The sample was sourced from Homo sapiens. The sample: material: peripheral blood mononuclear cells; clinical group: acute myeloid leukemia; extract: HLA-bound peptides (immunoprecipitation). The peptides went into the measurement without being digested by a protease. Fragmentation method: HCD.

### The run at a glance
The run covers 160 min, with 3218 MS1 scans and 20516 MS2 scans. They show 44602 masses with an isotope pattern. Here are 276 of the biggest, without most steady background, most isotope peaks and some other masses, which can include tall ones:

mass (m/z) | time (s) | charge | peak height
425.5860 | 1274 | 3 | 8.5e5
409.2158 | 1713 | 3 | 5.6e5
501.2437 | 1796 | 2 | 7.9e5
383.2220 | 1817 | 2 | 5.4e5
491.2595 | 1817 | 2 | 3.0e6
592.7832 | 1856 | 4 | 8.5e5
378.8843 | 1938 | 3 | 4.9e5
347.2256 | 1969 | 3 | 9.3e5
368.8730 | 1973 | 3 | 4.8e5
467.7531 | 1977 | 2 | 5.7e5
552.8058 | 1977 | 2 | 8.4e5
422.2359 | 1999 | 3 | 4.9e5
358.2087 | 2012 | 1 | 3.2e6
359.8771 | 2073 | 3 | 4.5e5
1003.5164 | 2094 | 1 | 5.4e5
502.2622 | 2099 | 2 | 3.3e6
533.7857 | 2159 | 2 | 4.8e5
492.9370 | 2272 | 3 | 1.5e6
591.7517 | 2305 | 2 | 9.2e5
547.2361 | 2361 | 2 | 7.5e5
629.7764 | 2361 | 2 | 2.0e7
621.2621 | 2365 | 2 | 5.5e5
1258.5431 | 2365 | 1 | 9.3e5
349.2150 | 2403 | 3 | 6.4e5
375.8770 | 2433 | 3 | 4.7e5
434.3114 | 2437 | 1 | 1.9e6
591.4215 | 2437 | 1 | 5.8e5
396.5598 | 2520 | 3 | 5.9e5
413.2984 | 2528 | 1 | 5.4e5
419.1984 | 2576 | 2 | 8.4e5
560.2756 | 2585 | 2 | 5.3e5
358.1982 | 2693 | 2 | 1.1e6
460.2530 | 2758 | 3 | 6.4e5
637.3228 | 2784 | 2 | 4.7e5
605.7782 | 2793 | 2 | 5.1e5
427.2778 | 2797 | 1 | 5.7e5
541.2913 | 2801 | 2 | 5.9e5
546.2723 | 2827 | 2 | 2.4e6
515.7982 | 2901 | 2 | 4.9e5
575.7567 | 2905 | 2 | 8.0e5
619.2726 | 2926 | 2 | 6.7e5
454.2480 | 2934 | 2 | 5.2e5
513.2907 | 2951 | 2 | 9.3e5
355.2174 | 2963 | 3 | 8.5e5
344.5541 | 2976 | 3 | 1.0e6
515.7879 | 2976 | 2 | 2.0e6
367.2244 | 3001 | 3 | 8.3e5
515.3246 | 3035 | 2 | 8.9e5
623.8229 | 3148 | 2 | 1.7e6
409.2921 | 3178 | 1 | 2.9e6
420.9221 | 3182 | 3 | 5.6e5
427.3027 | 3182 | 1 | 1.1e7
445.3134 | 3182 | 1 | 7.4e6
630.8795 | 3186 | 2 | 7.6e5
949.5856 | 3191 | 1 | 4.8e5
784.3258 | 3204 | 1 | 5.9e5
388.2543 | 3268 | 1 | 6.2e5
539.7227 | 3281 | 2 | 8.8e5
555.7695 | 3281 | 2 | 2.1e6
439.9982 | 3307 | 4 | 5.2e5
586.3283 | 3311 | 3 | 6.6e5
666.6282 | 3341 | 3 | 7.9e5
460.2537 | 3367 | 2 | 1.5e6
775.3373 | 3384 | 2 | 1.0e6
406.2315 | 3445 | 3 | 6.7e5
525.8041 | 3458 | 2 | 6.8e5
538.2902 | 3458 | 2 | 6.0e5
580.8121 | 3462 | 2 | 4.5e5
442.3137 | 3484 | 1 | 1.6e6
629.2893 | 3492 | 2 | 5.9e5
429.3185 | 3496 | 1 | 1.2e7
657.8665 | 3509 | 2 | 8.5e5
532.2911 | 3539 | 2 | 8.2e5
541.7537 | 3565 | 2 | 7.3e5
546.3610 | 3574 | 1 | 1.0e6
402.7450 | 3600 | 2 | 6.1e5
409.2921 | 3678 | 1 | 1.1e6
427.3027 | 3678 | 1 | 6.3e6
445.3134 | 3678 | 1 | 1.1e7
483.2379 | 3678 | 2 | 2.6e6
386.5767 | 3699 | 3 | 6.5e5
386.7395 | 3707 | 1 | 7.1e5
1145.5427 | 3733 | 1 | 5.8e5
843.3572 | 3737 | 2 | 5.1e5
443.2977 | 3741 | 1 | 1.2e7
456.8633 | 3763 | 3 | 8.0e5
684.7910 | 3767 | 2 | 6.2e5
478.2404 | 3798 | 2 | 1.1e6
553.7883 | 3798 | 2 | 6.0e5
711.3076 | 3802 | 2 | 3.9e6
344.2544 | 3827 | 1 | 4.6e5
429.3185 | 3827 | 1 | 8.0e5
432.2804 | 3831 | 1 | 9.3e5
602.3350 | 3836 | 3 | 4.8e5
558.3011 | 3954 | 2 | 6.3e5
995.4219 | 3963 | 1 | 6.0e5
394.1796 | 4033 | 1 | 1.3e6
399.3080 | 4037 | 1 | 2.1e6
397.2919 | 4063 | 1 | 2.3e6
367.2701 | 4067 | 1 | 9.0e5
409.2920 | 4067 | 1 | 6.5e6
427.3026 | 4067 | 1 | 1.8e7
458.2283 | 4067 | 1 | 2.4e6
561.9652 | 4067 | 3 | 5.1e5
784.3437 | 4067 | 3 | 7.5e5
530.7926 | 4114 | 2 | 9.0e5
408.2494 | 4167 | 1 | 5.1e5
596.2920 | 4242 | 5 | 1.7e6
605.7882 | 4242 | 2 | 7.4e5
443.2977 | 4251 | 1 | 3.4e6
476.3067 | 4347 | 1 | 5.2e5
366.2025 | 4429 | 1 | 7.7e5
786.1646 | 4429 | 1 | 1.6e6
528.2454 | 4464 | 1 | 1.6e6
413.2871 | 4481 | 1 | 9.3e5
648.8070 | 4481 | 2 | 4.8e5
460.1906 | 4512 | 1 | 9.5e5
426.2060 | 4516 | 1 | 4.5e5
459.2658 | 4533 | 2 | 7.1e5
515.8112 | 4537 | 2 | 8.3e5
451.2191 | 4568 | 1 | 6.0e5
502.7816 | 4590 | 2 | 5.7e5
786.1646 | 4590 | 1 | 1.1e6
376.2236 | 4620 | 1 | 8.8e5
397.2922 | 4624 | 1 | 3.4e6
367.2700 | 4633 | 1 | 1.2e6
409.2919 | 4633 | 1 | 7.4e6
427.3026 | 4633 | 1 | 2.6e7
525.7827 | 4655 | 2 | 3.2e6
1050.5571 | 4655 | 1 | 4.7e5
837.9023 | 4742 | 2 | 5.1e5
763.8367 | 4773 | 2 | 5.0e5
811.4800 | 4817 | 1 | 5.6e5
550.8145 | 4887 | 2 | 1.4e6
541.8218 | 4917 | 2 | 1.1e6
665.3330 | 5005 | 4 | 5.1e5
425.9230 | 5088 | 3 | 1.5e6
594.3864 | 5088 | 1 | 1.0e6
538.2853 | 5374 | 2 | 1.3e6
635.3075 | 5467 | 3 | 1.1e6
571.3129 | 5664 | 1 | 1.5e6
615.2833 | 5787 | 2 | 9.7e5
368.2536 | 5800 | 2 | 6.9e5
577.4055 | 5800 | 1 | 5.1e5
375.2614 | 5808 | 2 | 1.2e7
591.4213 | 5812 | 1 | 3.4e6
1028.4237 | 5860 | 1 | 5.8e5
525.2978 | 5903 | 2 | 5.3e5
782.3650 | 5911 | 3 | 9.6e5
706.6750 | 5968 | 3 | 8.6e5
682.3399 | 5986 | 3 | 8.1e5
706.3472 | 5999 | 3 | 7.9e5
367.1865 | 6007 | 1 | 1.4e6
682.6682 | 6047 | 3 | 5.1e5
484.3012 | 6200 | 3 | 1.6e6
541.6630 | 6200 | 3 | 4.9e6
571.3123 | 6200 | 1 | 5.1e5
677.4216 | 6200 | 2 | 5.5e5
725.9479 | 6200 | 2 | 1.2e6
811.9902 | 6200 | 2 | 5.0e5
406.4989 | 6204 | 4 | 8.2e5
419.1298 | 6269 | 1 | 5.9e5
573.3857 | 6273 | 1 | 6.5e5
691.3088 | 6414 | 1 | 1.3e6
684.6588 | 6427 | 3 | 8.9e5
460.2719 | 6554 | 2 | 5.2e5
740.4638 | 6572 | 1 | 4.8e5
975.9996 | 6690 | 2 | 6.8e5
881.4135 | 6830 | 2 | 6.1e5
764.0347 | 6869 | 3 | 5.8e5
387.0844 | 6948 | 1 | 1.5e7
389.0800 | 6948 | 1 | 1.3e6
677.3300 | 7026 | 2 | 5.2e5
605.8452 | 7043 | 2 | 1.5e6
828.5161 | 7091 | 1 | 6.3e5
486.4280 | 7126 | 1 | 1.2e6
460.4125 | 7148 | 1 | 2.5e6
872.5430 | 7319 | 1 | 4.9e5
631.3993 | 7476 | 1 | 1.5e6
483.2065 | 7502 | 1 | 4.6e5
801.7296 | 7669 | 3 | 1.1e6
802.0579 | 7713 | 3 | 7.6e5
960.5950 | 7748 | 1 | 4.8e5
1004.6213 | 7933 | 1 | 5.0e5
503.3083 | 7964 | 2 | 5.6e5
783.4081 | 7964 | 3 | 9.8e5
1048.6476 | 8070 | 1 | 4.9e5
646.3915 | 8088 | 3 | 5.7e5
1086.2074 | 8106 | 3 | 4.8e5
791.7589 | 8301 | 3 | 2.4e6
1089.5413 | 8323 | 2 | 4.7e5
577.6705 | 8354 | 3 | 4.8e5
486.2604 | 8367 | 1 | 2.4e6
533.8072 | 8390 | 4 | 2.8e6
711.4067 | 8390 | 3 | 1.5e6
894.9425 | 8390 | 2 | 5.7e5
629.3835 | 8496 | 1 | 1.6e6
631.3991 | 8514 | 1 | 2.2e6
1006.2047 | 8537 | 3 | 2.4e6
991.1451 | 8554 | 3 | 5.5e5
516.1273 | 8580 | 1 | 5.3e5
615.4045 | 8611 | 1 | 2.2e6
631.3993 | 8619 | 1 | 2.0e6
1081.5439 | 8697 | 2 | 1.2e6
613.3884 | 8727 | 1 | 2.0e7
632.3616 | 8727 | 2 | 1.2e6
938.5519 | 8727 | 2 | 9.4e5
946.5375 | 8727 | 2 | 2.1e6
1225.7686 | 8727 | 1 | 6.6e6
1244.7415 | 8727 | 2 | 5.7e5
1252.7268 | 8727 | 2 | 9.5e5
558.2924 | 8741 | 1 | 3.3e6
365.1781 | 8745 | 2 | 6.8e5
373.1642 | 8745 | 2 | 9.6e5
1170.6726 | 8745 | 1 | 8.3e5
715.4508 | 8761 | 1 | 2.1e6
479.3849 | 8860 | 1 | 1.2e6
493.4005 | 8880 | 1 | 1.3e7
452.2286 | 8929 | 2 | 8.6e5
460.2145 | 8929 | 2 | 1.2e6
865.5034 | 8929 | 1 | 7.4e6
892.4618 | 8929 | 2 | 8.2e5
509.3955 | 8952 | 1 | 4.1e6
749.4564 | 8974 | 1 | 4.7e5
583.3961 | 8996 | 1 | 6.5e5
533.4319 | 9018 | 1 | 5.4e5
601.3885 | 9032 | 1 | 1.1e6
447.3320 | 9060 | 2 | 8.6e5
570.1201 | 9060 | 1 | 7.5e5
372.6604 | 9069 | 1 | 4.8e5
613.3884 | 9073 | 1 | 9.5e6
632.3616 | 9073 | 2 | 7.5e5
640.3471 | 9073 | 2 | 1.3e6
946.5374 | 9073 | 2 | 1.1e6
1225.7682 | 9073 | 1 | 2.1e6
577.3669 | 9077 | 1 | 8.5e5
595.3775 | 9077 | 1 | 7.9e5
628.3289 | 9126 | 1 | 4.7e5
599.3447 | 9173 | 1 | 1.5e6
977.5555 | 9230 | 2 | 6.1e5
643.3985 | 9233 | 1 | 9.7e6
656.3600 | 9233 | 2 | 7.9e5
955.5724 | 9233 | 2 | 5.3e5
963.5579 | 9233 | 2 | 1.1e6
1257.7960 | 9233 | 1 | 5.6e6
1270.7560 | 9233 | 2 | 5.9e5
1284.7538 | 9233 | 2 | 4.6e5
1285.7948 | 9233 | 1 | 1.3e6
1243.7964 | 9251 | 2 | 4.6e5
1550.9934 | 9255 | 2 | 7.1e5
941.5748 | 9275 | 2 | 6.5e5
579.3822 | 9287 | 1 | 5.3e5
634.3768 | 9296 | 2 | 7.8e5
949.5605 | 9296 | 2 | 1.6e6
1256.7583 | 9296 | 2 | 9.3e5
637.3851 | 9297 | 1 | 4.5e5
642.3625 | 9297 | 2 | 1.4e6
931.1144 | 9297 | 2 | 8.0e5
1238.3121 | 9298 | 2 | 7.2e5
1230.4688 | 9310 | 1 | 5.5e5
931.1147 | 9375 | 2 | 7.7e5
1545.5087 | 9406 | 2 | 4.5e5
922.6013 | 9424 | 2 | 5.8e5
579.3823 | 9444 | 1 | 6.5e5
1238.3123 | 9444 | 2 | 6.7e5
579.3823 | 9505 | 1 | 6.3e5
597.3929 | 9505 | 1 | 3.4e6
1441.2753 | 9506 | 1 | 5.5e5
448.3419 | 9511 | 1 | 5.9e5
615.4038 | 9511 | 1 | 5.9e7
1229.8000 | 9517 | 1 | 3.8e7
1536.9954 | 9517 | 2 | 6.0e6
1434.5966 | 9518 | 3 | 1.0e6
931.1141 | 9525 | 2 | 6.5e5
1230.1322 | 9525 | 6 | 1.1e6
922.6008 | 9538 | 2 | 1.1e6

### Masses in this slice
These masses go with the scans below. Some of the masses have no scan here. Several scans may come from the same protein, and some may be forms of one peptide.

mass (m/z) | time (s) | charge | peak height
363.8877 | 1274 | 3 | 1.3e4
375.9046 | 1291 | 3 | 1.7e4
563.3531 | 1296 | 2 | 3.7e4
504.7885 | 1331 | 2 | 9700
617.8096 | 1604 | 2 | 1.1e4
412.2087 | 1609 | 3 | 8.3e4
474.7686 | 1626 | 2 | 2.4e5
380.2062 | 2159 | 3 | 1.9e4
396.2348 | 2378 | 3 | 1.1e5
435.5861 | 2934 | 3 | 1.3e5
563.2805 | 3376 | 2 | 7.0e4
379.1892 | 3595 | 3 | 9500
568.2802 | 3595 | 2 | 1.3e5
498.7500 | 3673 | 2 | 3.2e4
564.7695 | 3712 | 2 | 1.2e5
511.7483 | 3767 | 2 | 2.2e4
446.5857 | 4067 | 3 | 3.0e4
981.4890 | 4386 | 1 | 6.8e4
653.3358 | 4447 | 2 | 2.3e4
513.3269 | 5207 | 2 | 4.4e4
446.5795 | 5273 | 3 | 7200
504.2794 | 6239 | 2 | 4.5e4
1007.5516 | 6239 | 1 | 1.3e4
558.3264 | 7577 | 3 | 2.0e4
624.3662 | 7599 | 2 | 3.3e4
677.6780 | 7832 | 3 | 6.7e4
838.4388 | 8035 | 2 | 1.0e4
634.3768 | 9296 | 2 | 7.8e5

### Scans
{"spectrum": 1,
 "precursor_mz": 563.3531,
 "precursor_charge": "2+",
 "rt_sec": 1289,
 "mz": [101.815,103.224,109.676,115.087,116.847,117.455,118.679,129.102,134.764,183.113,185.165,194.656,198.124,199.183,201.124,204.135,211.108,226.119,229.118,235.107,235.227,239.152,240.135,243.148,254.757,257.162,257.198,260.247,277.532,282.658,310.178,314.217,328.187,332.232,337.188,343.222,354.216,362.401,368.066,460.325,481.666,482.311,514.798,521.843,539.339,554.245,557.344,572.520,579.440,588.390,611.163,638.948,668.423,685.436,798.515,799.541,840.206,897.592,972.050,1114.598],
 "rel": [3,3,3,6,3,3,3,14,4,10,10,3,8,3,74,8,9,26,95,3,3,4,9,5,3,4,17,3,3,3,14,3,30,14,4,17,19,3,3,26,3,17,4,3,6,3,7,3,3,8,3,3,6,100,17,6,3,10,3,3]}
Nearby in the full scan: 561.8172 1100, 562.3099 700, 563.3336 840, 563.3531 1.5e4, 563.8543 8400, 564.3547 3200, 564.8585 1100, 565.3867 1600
Likeliest peptide: EVVIPQKKGK, probability 99%
Source protein: Nucleolin (NCL, P19338)
Identified fragments: y1-H2O at 129.102, int PQ-CO at 198.124, a2 at 201.124, y2 at 204.135, b2-H2O at 211.108, int PQ at 226.119, b2 at 229.118, int QK at 257.162, int KK at 257.198, b3-H2O at 310.178, y3-H2O at 314.217, b3 at 328.187, y3 at 332.232, y6 2+ at 343.222, int PQK at 354.216, y4 at 460.325, int PQKK at 482.311, y5 at 588.390, y6 at 685.436, y7 at 798.515, y8 at 897.592

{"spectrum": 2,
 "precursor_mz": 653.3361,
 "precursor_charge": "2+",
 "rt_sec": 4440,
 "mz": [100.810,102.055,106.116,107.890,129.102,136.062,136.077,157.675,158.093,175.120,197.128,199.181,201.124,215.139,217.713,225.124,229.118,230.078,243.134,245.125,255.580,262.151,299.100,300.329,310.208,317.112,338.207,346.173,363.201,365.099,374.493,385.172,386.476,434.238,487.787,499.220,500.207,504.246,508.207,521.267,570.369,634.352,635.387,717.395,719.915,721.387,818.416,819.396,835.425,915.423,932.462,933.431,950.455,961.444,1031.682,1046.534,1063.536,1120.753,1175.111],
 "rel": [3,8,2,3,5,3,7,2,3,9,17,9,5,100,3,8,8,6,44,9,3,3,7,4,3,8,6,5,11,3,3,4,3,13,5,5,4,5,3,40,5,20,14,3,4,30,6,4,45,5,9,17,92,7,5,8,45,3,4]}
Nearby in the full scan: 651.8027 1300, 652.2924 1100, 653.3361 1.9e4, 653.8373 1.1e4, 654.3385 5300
Likeliest peptide: ELIDNSLSATSR, probability 99%
Source protein: Structural maintenance of chromosomes flexible hinge domain-containing protein 1 (SMCHD1, A6NHR9)
Identified fragments: a1 at 102.055, y1-NH3 at 158.093, y1 at 175.120, int SL at 201.124, a2 at 215.139, b2-H2O at 225.124, int ID at 229.118, int DN at 230.078, b2 at 243.134, y2-NH3 at 245.125, y2 at 262.151, int DNS-H2O at 299.100, int DNS at 317.112, b3-H2O at 338.207, y3-NH3 at 346.173, y3 at 363.201, y4 at 434.238, y5-NH3 at 504.246, y5 at 521.267, y6 at 634.352, y7 at 721.387, y8 at 835.425, y9-NH3 at 933.431, y9 at 950.455, y10 at 1063.536

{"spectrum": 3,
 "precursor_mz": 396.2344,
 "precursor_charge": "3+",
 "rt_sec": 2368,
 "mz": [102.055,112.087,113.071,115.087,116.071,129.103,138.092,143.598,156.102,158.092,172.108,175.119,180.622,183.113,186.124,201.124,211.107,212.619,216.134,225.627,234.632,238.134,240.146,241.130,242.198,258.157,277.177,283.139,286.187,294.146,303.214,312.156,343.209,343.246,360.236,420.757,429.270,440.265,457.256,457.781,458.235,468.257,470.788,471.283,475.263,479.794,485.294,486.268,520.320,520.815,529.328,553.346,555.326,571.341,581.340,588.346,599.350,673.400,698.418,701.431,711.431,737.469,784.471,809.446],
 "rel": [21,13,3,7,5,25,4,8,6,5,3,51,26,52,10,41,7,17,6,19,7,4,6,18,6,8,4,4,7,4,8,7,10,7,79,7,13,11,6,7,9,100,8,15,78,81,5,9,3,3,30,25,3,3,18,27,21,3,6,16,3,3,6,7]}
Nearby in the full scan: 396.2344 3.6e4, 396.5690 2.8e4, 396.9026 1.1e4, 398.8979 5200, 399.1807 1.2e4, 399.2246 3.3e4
Likeliest peptide: EVTRILDGKR, probability 99%
Source protein: SH3 domain-binding glutamic acid-rich-like protein 3 (SH3BGRL3, Q9H299)
Identified fragments: a1 at 102.055, imm. R-NH3 at 112.087, y2-NH3 2+ at 143.598, y1-NH3 at 158.092, y3-NH3 2+ at 172.108, y1 at 175.119, y3 2+ at 180.622, int GK at 186.124, a2 at 201.124, b2-H2O at 211.107, b4-H2O 2+ at 234.632, y4 2+ at 238.134, int TR-H2O at 240.146, int TR at 258.157, y2-NH3 at 286.187, y2 at 303.214, b3-H2O at 312.156, y3-NH3 at 343.209, y3 at 360.236, y7-NH3 2+ at 420.757, y7 2+ at 429.270, y4-H2O at 457.256, y4-NH3 at 458.235, b4-H2O at 468.257, y8-H2O 2+ at 470.788, y8-NH3 2+ at 471.283, y4 at 475.263, y8 2+ at 479.794, b4 at 486.268, y9-H2O 2+ at 520.320, y9-NH3 2+ at 520.815, y9 2+ at 529.328, b5-H2O at 581.340, y5 at 588.346, b5 at 599.350, y6 at 701.431, b7-H2O at 809.446

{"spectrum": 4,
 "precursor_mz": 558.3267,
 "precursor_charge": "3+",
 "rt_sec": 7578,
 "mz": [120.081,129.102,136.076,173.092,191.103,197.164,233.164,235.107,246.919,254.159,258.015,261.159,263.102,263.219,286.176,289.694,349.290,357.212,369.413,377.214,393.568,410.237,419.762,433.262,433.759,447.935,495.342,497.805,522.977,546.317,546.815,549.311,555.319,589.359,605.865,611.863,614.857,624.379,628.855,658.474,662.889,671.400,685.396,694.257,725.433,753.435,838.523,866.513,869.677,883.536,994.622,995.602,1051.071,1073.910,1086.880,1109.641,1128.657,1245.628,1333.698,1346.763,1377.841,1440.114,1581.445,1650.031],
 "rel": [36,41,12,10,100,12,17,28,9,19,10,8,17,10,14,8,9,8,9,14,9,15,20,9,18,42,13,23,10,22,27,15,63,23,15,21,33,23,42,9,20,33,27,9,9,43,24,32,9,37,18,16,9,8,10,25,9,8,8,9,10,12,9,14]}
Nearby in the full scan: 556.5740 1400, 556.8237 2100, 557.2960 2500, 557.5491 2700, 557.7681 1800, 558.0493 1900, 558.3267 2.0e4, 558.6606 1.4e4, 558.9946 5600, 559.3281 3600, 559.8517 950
Likeliest peptide: PRKIEEIKDFLLTA, probability 99%
Source protein: Large ribosomal subunit protein eL38 (RPL38, P63173)
Identified fragments: imm. F at 120.081, y2-H2O at 173.092, y2 at 191.103, int FL-CO at 233.164, int DF-CO at 235.107, b2 at 254.159, int FL at 261.159, int DF at 263.102, y3-H2O at 286.176, int IKD at 357.212, b6 2+ at 377.214, b7 2+ at 433.759, b4 at 495.342, b8 2+ at 497.805, b9-H2O 2+ at 546.317, b9-NH3 2+ at 546.815, b9 2+ at 555.319, b5 at 624.379, b10 2+ at 628.855, b11 2+ at 685.396, a6 at 725.433, b6 at 753.435, b7 at 866.513, b8 at 994.622, b9 at 1109.641

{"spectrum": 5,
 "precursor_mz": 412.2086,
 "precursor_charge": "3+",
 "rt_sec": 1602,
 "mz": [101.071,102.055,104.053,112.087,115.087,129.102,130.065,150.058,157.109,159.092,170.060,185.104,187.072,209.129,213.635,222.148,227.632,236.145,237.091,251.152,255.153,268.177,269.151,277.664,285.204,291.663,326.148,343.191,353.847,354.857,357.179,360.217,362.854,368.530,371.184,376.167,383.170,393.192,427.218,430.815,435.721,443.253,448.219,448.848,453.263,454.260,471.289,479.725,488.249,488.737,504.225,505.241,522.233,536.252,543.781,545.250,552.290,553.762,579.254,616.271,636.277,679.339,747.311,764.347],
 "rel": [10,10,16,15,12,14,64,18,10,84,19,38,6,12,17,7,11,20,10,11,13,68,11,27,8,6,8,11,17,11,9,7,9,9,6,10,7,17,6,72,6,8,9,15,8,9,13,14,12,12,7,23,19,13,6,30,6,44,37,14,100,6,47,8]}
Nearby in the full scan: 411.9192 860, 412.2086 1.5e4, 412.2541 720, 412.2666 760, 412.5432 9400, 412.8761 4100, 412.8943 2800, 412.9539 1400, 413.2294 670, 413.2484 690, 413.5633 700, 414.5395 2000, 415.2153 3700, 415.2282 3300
Likeliest peptide: KRWQGGERSM, probability 99%
Source protein: Scaffold attachment factor B1 (SAFB, Q15424)
Identified fragments: imm. Q at 101.071, imm. E at 102.055, imm. M at 104.053, imm. R-NH3 at 112.087, y1 at 150.058, imm. W at 159.092, int GE at 187.072, b3-NH3 2+ at 227.632, b3 2+ at 236.145, y2 at 237.091, b2-NH3 at 268.177, b2 at 285.204, b4-NH3 2+ at 291.663, int RW at 343.191, y3-NH3 at 376.167, y3 at 393.192, b3-NH3 at 454.260, y4-H2O at 504.225, y4 at 522.233, y9-NH3 2+ at 545.250, y9 2+ at 553.762, y5 at 579.254, y6 at 636.277, y7-NH3 at 747.311

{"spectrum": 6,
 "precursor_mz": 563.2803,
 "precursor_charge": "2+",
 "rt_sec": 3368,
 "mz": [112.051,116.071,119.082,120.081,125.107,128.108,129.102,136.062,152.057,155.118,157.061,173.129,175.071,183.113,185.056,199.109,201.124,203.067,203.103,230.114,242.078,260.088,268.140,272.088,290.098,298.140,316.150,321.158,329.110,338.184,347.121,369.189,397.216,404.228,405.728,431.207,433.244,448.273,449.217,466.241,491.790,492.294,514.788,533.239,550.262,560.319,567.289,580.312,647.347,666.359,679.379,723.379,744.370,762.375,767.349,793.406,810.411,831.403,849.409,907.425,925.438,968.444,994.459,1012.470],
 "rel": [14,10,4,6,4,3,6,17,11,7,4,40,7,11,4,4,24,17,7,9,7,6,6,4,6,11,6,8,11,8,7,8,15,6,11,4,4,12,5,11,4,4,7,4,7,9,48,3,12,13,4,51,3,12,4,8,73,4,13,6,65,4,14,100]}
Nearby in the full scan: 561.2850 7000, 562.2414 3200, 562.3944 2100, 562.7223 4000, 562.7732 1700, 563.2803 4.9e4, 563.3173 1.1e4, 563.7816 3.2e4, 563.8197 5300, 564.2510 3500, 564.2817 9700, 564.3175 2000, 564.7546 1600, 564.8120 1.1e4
Likeliest peptide: LSDSGVTQRY, probability 99%
Source protein: tRNA N6-adenosine threonylcarbamoyltransferase (OSGEP, Q9NPF4)
Identified fragments: a2 at 173.129, int SD-CO at 175.071, b2-H2O at 183.113, int SD-H2O at 185.056, b2 at 201.124, int SD at 203.067, int TQ at 230.114, int DSG-H2O at 242.078, int DSG at 260.088, int SDS-H2O at 272.088, int SDS at 290.098, b3-H2O at 298.140, b3 at 316.150, y2-NH3 at 321.158, y2 at 338.184, int SDSG at 347.121, y3-NH3 at 449.217, y3 at 466.241, y4-NH3 at 550.262, y4 at 567.289, y5 at 666.359, y6 at 723.379, y7 at 810.411, y8-H2O at 907.425, y8 at 925.438, y9-H2O at 994.459, y9 at 1012.470

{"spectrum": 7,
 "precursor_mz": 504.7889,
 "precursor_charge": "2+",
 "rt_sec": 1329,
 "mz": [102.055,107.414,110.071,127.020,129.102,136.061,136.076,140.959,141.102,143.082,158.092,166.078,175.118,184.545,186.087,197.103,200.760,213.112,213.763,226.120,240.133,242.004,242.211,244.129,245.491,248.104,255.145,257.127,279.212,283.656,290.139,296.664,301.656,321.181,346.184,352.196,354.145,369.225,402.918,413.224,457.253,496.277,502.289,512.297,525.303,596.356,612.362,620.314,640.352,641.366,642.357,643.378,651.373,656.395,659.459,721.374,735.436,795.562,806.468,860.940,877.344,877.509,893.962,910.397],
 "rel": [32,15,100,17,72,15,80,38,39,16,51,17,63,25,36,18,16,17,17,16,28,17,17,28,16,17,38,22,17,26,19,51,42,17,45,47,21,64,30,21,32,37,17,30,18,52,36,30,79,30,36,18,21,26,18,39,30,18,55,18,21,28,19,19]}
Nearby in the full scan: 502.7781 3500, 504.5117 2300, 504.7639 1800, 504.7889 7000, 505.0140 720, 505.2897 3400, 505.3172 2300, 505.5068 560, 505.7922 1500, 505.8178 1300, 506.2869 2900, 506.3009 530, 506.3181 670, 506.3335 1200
Likeliest peptide: NAARVQPPR, probability 99%
Source protein: Sterile alpha motif domain-containing protein 1 (SAMD1, Q6SPF0)
Identified fragments: a2 at 158.092, y1 at 175.118, b2 at 186.087, y2-NH3 at 255.145, b3 at 257.127, y3-NH3 at 352.196, y3 at 369.225, b4 at 413.224, prec-NH3 2+ at 496.277, b5 at 512.297, y5 at 596.356, a6 at 612.362, b6 at 640.352, y6-NH3 at 735.436, y7-NH3 at 806.468, y8-NH3 at 877.509

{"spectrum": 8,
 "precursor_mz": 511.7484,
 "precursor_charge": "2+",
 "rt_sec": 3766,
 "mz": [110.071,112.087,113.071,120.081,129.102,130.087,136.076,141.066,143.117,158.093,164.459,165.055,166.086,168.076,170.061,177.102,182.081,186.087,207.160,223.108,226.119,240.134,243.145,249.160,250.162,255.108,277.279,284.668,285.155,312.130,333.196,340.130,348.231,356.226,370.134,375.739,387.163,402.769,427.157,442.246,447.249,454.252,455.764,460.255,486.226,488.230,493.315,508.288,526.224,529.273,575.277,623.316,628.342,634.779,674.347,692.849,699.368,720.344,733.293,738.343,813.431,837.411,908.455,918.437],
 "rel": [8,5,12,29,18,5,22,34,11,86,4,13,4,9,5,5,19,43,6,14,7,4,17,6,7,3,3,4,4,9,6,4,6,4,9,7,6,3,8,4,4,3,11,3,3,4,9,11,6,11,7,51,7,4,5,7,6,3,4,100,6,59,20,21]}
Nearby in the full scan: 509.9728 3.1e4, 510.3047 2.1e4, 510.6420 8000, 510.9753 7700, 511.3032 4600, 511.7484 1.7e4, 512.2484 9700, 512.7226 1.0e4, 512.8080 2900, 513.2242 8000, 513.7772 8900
Likeliest peptide: NAVDDRGLY, probability 99%
Source protein: Signal peptidase complex catalytic subunit SEC11A (SEC11A, P67812) (or a close relative)
Identified fragments: imm. R-NH3 at 112.087, imm. Y at 136.076, a2 at 158.093, b2-H2O at 168.076, y1 at 182.081, b2 at 186.087, b3 at 285.155, int DDR at 387.163, y4 at 508.288, y5 at 623.316, y6 at 738.343, y7 at 837.411, y8 at 908.455

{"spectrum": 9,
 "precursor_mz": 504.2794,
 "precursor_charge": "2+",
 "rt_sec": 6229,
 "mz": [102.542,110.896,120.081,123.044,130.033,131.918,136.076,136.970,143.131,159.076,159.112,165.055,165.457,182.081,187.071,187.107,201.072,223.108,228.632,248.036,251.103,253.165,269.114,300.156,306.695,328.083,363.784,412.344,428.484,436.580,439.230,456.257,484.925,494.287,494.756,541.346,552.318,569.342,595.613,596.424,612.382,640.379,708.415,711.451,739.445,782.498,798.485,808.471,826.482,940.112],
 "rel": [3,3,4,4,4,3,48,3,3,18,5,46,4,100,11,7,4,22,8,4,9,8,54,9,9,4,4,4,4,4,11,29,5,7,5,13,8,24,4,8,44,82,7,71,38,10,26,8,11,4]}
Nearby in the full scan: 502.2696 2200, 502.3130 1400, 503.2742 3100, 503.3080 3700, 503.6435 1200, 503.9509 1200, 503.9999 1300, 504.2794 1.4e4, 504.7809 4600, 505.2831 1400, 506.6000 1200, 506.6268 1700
Likeliest peptide: DAIRLAVSY, probability 99%
Source protein: Rab-like protein 2A (RABL2A, Q9UBK7) (or a close relative)
Identified fragments: imm. Y at 136.076, a2 at 159.076, int VS-CO at 159.112, y1 at 182.081, b2 at 187.071, int VS at 187.107, b4 2+ at 228.632, y2-H2O at 251.103, y2 at 269.114, b3 at 300.156, b4-NH3 at 439.230, b4 at 456.257, a5 at 541.346, b5-NH3 at 552.318, b5 at 569.342, a6 at 612.382, b6 at 640.379, a7 at 711.451, b7 at 739.445, a8 at 798.485, b8-H2O at 808.471, b8 at 826.482

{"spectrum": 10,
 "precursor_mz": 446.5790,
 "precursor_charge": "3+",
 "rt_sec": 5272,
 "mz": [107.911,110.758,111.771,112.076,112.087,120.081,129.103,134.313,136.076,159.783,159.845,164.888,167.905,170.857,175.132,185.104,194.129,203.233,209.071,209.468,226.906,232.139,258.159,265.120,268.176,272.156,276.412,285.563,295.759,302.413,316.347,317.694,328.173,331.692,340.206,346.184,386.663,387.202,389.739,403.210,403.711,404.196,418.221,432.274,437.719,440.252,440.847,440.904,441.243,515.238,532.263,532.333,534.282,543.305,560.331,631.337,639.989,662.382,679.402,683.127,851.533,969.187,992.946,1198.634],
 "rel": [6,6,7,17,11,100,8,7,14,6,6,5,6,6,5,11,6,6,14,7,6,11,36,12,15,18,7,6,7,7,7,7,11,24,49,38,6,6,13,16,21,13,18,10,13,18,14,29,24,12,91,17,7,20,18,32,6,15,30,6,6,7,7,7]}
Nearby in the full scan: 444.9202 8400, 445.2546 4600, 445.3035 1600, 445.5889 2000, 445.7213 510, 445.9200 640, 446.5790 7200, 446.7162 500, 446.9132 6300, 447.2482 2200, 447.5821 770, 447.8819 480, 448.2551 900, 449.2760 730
Likeliest peptide: KRFQFVNGRW, probability 99%
Source protein: Ubiquitin carboxyl-terminal hydrolase 32 (USP32, Q8NFA0)
Identified fragments: imm. R-NH3 at 112.087, imm. F at 120.081, b2-NH3 at 268.176, b4-NH3 2+ at 272.156, int NGR at 328.173, y3 at 418.221, b3 at 432.274, prec-NH3 3+ at 440.904, y4-NH3 at 515.238, y4 at 532.263, a4 at 532.333, b4-NH3 at 543.305, b4 at 560.331, y5 at 631.337

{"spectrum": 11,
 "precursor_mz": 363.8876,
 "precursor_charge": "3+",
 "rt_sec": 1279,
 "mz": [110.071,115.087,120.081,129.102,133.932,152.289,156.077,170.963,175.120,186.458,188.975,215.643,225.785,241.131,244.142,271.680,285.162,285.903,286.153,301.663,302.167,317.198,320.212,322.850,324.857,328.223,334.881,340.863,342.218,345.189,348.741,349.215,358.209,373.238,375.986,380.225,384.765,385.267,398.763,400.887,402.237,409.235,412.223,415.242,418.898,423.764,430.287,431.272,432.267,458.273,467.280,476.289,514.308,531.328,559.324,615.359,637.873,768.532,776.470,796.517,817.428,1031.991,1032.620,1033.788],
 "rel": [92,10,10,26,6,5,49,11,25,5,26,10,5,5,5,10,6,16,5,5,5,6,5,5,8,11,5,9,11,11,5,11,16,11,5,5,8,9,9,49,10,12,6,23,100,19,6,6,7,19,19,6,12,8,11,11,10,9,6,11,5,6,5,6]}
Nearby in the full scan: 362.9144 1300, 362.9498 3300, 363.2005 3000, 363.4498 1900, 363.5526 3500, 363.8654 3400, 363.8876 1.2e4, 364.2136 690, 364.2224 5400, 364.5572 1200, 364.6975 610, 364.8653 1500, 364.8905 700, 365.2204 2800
Likeliest peptide: SRTITVTRR, probability 98%
Source protein: Neuroblast differentiation-associated protein AHNAK (AHNAK, Q09666)
Identified fragments: y1 at 175.120, b2 at 244.142, a3 at 317.198, b3 at 345.189, prec-NH3 3+ at 358.209, y6 2+ at 373.238, b7 2+ at 380.225, y3-NH3 at 415.242, y7 2+ at 423.764, y3 at 432.267, b4 at 458.273, y4-NH3 at 514.308, y4 at 531.328, b5 at 559.324, y5-NH3 at 615.359

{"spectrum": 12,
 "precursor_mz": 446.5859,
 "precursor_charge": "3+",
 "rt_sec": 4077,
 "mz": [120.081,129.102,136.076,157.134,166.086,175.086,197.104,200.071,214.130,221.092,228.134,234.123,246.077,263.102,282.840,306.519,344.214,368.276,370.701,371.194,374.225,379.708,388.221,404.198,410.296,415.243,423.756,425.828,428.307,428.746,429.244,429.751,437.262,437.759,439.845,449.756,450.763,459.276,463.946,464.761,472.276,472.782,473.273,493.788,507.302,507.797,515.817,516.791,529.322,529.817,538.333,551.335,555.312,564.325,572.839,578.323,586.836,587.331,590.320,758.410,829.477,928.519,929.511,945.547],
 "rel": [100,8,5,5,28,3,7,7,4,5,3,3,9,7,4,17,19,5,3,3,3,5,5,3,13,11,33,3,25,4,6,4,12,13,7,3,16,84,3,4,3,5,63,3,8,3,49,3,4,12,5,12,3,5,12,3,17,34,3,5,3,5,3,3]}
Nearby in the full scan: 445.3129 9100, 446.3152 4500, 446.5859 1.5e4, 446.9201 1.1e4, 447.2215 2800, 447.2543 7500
Likeliest peptide: GRYGRKGVAINF, probability 99%
Source protein: Eukaryotic initiation factor 4A-III (EIF4A3, P38919)
Identified fragments: imm. F at 120.081, imm. Y at 136.076, y1 at 166.086, b2-NH3 at 197.104, b2 at 214.130, int GVA at 228.134, y2-NH3 at 263.102, b7-NH3 2+ at 379.708, b7 2+ at 388.221, b8-H2O 2+ at 428.746, b8-NH3 2+ at 429.244, b8 2+ at 437.759, b9-NH3 2+ at 464.761, b9 2+ at 473.273, b10 2+ at 529.817, b11-NH3 2+ at 578.323, b11 2+ at 586.836, b5 at 590.320, b7-NH3 at 758.410, b9-NH3 at 928.519, b9 at 945.547

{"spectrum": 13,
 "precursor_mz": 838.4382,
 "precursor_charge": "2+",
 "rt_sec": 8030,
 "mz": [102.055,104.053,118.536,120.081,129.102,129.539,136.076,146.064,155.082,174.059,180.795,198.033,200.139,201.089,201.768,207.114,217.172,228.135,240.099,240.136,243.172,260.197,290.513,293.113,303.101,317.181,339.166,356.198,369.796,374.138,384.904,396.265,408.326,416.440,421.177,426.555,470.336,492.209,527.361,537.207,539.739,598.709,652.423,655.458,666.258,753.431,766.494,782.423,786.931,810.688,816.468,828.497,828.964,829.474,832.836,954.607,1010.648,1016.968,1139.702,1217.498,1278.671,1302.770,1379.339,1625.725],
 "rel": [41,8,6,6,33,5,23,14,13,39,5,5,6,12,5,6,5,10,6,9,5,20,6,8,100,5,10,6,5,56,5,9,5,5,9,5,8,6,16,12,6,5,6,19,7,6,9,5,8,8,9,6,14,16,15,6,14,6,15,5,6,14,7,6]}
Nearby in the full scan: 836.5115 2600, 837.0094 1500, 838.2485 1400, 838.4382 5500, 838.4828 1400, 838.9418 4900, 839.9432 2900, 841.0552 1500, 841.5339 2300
Likeliest peptide: [Acetyl]-MEAYEQVQKGPLKL, probability 99%
Source protein: Protein FAM32A (FAM32A, Q9Y421)
Identified fragments: imm. E at 102.055, imm. M at 104.053, imm. Y at 136.076, a1 at 146.064, int GP at 155.082, b1 at 174.059, int QV-CO at 200.139, int EA at 201.089, int QV at 228.135, y2-NH3 at 243.172, y2 at 260.197, int YE at 293.113, b2 at 303.101, int QVQ at 356.198, b3 at 374.138, int KGPL at 396.265, int YEQ at 421.177, y4 at 470.336, int AYEQ at 492.209, y5 at 527.361, b4 at 537.207, y6 at 655.458, y7-NH3 at 766.494, y9 at 1010.648

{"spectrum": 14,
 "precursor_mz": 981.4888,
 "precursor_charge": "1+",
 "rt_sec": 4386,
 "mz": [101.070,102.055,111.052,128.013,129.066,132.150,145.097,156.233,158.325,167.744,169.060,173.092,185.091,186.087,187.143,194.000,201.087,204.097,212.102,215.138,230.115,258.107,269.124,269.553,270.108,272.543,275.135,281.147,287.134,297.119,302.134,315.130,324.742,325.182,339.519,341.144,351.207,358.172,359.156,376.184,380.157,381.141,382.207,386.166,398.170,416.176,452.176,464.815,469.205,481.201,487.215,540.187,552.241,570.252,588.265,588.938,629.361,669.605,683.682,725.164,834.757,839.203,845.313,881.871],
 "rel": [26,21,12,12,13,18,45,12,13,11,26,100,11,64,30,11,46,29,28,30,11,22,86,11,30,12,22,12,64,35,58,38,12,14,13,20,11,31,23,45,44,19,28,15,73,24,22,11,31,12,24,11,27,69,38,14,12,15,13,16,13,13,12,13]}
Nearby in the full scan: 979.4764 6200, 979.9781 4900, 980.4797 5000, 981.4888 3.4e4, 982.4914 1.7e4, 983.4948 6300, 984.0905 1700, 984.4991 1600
Likeliest peptide: TAEGQTIVY, probability 99%
Source protein: Nuclear transcription factor Y subunit alpha (NFYA, P23511)
Identified fragments: imm. Q at 101.070, imm. E at 102.055, a2 at 145.097, b2 at 173.092, int AEG at 258.107, int GQT-H2O at 269.124, y2 at 281.147, int GQT at 287.134, int EGQ-H2O at 297.119, b3 at 302.134, int EGQ at 315.130, b4-H2O at 341.144, b4 at 359.156, int AEGQ at 386.166, int EGQT at 416.176, b5-H2O at 469.205, b5 at 487.215, b6-H2O at 570.252, b6 at 588.265

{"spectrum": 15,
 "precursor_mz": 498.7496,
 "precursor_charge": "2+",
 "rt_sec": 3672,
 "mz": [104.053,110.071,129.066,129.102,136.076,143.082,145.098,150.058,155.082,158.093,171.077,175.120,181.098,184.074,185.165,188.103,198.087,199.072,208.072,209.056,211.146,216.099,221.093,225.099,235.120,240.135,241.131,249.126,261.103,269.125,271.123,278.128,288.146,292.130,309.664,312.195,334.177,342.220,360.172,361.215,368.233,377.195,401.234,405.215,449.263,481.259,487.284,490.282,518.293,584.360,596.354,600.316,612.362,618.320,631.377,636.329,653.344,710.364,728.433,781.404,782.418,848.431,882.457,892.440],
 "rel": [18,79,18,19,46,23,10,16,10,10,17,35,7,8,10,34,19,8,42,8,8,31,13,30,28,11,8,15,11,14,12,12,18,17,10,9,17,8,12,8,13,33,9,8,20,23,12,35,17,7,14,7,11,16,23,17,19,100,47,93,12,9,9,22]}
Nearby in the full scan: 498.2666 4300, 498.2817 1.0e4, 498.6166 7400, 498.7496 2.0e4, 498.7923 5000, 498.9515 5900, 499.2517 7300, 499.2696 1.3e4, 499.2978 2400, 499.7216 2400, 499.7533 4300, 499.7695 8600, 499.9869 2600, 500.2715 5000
Likeliest peptide: NTAGYIVCR, probability 99%
Source protein: Nuclear pore complex protein Nup160 (NUP160, Q12769)
Identified fragments: int AG at 129.066, imm. Y at 136.076, y1-NH3 at 158.093, y1 at 175.120, a2 at 188.103, b2-H2O at 198.087, b2-NH3 at 199.072, b2 at 216.099, int GY at 221.093, y2-NH3 at 261.103, b3-H2O at 269.125, y2 at 278.128, int AGY at 292.130, int GYI at 334.177, y3-NH3 at 360.172, y3 at 377.195, int AGYI at 405.215, y4 at 490.282, y5 at 653.344, y6 at 710.364, y7 at 781.404, y8 at 882.457

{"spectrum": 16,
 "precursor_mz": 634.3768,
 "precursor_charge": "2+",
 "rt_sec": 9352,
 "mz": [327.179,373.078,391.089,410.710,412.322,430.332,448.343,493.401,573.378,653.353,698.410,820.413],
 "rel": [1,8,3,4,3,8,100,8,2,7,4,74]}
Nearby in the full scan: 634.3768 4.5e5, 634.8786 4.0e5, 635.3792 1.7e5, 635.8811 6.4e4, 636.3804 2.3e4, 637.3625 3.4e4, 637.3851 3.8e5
Likeliest peptide: unidentified

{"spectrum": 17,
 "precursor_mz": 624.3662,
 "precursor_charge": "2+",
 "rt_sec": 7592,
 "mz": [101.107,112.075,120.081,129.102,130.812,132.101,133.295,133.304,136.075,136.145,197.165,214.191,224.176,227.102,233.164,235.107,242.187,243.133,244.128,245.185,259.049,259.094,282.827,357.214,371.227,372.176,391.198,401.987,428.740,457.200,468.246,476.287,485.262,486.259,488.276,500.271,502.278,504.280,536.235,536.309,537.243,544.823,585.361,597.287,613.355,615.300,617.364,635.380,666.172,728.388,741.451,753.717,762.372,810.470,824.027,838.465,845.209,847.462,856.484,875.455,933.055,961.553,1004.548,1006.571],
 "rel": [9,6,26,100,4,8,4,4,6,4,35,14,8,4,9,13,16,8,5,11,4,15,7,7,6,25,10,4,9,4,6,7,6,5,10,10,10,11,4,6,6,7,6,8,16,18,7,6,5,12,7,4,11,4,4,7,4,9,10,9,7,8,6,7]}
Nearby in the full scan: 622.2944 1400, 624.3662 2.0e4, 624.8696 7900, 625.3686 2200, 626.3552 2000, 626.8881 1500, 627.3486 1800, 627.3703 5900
Likeliest peptide: KIEEIKDFLL, probability 99%
Source protein: Large ribosomal subunit protein eL38 (RPL38, P63173)
Identified fragments: a1 at 101.107, imm. F at 120.081, y1 at 132.101, a2 at 214.191, b2-H2O at 224.176, b2 at 242.187, y2 at 245.185, int IKD at 357.214, b3 at 371.227, int IEE at 372.176, int KDF at 391.198, b7 2+ at 428.740, int IEEI at 485.262, int EIKD at 486.259, b4 at 500.271, b8 2+ at 502.278, int IKDF at 504.280, a5 at 585.361, b5 at 613.355, y5-H2O at 617.364, y5 at 635.380, b6 at 741.451, b7-H2O at 838.465, b7 at 856.484

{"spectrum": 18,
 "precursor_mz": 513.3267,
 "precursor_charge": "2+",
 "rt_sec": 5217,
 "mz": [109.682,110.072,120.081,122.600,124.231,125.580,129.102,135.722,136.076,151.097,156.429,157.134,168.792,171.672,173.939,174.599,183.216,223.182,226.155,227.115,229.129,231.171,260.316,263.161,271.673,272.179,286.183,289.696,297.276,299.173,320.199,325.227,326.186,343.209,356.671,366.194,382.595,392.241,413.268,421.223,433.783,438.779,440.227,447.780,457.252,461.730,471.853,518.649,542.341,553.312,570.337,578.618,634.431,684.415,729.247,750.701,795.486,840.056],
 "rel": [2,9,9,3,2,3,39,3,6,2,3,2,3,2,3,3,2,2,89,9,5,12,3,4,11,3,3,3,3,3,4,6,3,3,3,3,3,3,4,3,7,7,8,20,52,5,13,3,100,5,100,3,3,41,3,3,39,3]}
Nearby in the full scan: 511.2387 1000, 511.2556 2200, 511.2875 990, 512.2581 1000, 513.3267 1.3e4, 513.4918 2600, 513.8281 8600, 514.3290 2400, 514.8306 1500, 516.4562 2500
Likeliest peptide: SRVNIPKVL, probability 85%; none of these, probability 15%
Source protein: Clathrin heavy chain 1 (CLTC, Q00610) (or a close relative)
Identified fragments: b2-NH3 at 227.115, b4 2+ at 229.129, y2 at 231.171, int PKV at 325.227, b3-NH3 at 326.186, b3 at 343.209, b8-H2O 2+ at 438.779, b4-NH3 at 440.227, b8 2+ at 447.780, b4 at 457.252, a5 at 542.341, b5-NH3 at 553.312, b5 at 570.337, b7 at 795.486

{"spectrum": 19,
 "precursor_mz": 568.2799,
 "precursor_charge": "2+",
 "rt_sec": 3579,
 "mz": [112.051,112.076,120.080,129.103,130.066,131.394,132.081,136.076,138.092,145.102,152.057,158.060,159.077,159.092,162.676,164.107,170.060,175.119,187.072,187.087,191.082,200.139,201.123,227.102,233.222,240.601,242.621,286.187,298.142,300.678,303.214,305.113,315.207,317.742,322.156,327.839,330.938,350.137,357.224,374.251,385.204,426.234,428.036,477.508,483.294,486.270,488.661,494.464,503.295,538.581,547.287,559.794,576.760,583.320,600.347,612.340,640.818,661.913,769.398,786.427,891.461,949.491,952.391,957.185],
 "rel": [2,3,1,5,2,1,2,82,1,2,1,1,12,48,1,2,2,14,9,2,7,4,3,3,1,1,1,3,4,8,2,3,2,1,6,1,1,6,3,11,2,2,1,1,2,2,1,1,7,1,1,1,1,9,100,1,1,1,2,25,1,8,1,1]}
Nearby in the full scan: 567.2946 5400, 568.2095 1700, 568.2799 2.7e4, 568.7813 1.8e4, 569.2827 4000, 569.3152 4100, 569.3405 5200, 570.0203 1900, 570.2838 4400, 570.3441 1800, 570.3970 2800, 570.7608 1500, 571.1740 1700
Likeliest peptide: DAYWPEAKR, probability 99%
Source protein: Scaffold attachment factor B1 (SAFB, Q15424)
Identified fragments: imm. Y at 136.076, a2 at 159.077, imm. W at 159.092, y1 at 175.119, b2 at 187.072, int AK at 200.139, int PE at 227.102, y2-NH3 at 286.187, int PEA at 298.142, y5 2+ at 300.678, y2 at 303.214, b3 at 350.137, y3-NH3 at 357.224, y3 at 374.251, y6-NH3 2+ at 385.204, int PEAK at 426.234, y4-NH3 at 486.270, y4 at 503.295, y5-NH3 at 583.320, y5 at 600.347, y6-NH3 at 769.398, y6 at 786.427, y7 at 949.491

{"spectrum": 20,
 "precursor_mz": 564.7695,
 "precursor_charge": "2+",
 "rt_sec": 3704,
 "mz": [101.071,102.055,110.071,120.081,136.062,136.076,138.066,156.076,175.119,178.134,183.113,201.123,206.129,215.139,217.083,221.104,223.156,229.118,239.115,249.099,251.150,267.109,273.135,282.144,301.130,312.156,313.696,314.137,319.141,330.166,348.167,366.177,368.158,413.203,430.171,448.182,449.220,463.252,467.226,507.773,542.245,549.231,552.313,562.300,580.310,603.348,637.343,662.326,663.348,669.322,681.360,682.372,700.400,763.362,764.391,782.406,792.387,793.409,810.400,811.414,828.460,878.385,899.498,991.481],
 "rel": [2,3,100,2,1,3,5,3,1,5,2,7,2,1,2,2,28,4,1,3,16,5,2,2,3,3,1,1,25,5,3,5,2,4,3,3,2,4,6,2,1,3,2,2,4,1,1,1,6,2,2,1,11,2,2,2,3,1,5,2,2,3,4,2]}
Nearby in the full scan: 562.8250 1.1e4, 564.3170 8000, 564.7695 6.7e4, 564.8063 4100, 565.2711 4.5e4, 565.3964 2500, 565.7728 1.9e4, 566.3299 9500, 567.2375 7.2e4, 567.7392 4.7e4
Likeliest peptide: HLDTLTEHY, probability 99%
Source protein: Protein FAM32A (FAM32A, Q9Y421)
Identified fragments: imm. E at 102.055, imm. H at 110.071, imm. Y at 136.076, int LD-CO at 201.123, int TL at 215.139, int DT at 217.083, a2 at 223.156, int LD at 229.118, int EH-CO at 239.115, int EH-H2O at 249.099, b2 at 251.150, int EH at 267.109, y2-H2O at 301.130, int LDT-H2O at 312.156, y2 at 319.141, int LDT at 330.166, b3-H2O at 348.167, b3 at 366.177, int TEH at 368.158, y3-H2O at 430.171, y3 at 448.182, b4 at 467.226, y4 at 549.231, a5 at 552.313, b5-H2O at 562.300, b5 at 580.310, b6-H2O at 663.348, b6 at 681.360, y6 at 763.362, a7 at 782.406, b7-H2O at 792.387, b7 at 810.400, y7 at 878.385, y8 at 991.481

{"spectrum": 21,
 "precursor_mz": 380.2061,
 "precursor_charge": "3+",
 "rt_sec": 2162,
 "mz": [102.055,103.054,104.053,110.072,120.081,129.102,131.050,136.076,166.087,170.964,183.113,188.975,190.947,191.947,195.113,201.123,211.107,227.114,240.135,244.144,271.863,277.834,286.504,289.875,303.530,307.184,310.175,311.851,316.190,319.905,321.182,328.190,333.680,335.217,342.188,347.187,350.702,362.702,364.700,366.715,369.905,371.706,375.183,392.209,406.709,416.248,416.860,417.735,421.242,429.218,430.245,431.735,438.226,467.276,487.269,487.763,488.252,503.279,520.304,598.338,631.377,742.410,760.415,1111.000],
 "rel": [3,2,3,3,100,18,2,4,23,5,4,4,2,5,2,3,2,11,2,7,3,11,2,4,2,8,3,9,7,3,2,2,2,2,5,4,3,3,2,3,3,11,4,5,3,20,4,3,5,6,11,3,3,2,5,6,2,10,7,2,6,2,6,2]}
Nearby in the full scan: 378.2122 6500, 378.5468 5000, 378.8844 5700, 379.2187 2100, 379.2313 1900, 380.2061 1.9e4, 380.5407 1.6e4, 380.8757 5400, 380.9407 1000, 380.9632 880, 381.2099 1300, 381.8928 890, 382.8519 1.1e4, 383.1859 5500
Likeliest peptide: SRMKKEVNF, probability 99%
Source protein: Outer kinetochore KNL1 complex subunit KNL1 (KNL1, Q8NG31)
Identified fragments: imm. E at 102.055, imm. M at 104.053, imm. F at 120.081, y1 at 166.087, b2-NH3 at 227.114, b2 at 244.144, b5-H2O 2+ at 307.184, b5 2+ at 316.190, a3 at 347.187, b6-H2O 2+ at 371.706, b3 at 375.183, int RMK at 416.248, b7-H2O 2+ at 421.242, b7 2+ at 430.245, b8 2+ at 487.269, b4 at 503.279, b5 at 631.377, b6-H2O at 742.410, b6 at 760.415

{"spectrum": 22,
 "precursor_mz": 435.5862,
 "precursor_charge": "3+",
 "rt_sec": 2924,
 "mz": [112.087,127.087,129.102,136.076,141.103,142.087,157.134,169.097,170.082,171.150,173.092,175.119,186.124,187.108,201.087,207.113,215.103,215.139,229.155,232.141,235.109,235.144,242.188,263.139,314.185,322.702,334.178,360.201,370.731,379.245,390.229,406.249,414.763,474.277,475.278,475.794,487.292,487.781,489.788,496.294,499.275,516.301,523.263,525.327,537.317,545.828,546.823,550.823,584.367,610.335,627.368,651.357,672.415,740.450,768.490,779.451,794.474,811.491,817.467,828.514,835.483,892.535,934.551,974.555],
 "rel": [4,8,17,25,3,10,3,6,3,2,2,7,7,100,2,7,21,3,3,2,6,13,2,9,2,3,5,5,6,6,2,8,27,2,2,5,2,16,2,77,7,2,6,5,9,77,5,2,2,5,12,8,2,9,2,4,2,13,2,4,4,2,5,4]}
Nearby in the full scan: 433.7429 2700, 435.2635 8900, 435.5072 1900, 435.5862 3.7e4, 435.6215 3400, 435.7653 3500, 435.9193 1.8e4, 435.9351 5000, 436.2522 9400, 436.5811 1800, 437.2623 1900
Likeliest peptide: DVVYALKRQGR, probability 99%
Source protein: Histone H4 (H4C1, P62805)
Identified fragments: imm. R-NH3 at 112.087, imm. Y at 136.076, y1 at 175.119, a2 at 187.108, int YA-CO at 207.113, b2 at 215.103, y2 at 232.141, int YA at 235.109, int VY-CO at 235.144, int LK at 242.188, int VY at 263.139, y5-NH3 2+ at 314.185, y5 2+ at 322.702, int VYA at 334.178, y3 at 360.201, y6-NH3 2+ at 370.731, y6 2+ at 379.245, y7-NH3 2+ at 406.249, y7 2+ at 414.763, y8-NH3 2+ at 487.781, y8 2+ at 496.294, y4-NH3 at 499.275, y4 at 516.301, y9 2+ at 545.828, y5-NH3 at 627.368, y6-NH3 at 740.450, y7-NH3 at 811.491, y7 at 828.514, y8-NH3 at 974.555

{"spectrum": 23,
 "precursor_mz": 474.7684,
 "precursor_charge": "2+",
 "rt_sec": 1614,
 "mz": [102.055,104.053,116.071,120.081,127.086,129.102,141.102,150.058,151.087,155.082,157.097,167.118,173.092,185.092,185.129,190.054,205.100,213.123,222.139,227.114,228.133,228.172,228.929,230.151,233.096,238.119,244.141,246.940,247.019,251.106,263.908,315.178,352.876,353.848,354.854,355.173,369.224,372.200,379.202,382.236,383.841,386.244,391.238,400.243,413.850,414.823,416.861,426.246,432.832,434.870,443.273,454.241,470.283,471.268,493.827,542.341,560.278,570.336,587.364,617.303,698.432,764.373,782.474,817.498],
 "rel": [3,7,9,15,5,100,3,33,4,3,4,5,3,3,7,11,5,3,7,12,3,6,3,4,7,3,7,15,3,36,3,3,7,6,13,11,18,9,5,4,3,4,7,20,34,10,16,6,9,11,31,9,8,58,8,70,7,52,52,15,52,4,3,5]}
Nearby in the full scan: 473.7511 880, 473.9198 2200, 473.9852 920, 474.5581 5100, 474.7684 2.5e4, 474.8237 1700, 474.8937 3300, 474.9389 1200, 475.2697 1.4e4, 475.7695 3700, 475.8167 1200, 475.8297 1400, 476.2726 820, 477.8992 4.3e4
Likeliest peptide: SRAGVVKTM, probability 99%
Source protein: Protein c-Fos (FOS, P01100)
Identified fragments: imm. M at 104.053, y1 at 150.058, b2-NH3 at 227.114, int AGV at 228.133, y2-H2O at 233.096, b2 at 244.141, y2 at 251.106, b3 at 315.178, b4-NH3 at 355.173, b4 at 372.200, y3 at 379.202, b8-H2O 2+ at 391.238, b8 2+ at 400.243, a5 at 443.273, b5-NH3 at 454.241, b5 at 471.268, a6 at 542.341, b6 at 570.336, b7 at 698.432

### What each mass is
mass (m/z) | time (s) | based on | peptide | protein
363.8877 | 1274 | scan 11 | SRTITVTRR | AHNAK
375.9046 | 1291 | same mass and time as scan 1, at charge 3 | EVVIPQKKGK | NCL
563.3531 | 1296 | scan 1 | EVVIPQKKGK | NCL
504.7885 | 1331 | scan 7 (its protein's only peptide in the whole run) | NAARVQPPR | SAMD1 (rests on one peptide)
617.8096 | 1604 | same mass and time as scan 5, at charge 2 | KRWQGGERSM | SAFB
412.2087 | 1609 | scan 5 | KRWQGGERSM | SAFB
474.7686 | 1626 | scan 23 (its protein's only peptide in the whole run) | SRAGVVKTM | FOS (rests on one peptide)
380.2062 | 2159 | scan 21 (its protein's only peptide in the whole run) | SRMKKEVNF | KNL1 (rests on one peptide)
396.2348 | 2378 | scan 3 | EVTRILDGKR | SH3BGRL3
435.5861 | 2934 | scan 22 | DVVYALKRQGR | H4C1
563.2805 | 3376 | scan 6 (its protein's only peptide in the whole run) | LSDSGVTQRY | OSGEP (rests on one peptide)
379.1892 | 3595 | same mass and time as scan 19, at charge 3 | DAYWPEAKR | SAFB
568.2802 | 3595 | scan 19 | DAYWPEAKR | SAFB
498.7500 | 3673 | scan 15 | NTAGYIVCR | NUP160
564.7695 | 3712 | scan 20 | HLDTLTEHY | FAM32A
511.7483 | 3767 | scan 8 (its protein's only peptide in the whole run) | NAVDDRGLY | SEC11A (or a close relative) (rests on one peptide)
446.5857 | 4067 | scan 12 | GRYGRKGVAINF | EIF4A3
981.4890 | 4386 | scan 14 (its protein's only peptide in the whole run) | TAEGQTIVY | NFYA (rests on one peptide)
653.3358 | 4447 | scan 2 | ELIDNSLSATSR | SMCHD1
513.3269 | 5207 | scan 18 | SRVNIPKVL | CLTC (or a close relative)
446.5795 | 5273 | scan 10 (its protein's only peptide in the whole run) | KRFQFVNGRW | USP32 (rests on one peptide)
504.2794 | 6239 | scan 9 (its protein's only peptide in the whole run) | DAIRLAVSY | RABL2A (or a close relative) (rests on one peptide)
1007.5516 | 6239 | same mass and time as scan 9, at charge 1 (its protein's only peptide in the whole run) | DAIRLAVSY | RABL2A (or a close relative) (rests on one peptide)
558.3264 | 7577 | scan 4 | PRKIEEIKDFLLTA | RPL38
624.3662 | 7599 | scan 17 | KIEEIKDFLL | RPL38
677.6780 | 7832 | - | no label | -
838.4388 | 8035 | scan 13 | [Acetyl]-MEAYEQVQKGPLKL | FAM32A
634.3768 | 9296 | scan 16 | no label | -

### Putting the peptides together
- Scans 4 and 17: 2 peptides of Large ribosomal subunit protein eL38 (RPL38, P63173). These scans cover residues 2-15 of its 70 residues.
- Scans 5 and 19: 2 peptides of Scaffold attachment factor B1 (SAFB, Q15424). These scans cover residues 721-729 and 847-856 of its 915 residues.
- Scans 13 and 20: 2 peptides of Protein FAM32A (FAM32A, Q9Y421). These scans cover residues 1-14 and 95-103 of its 112 residues.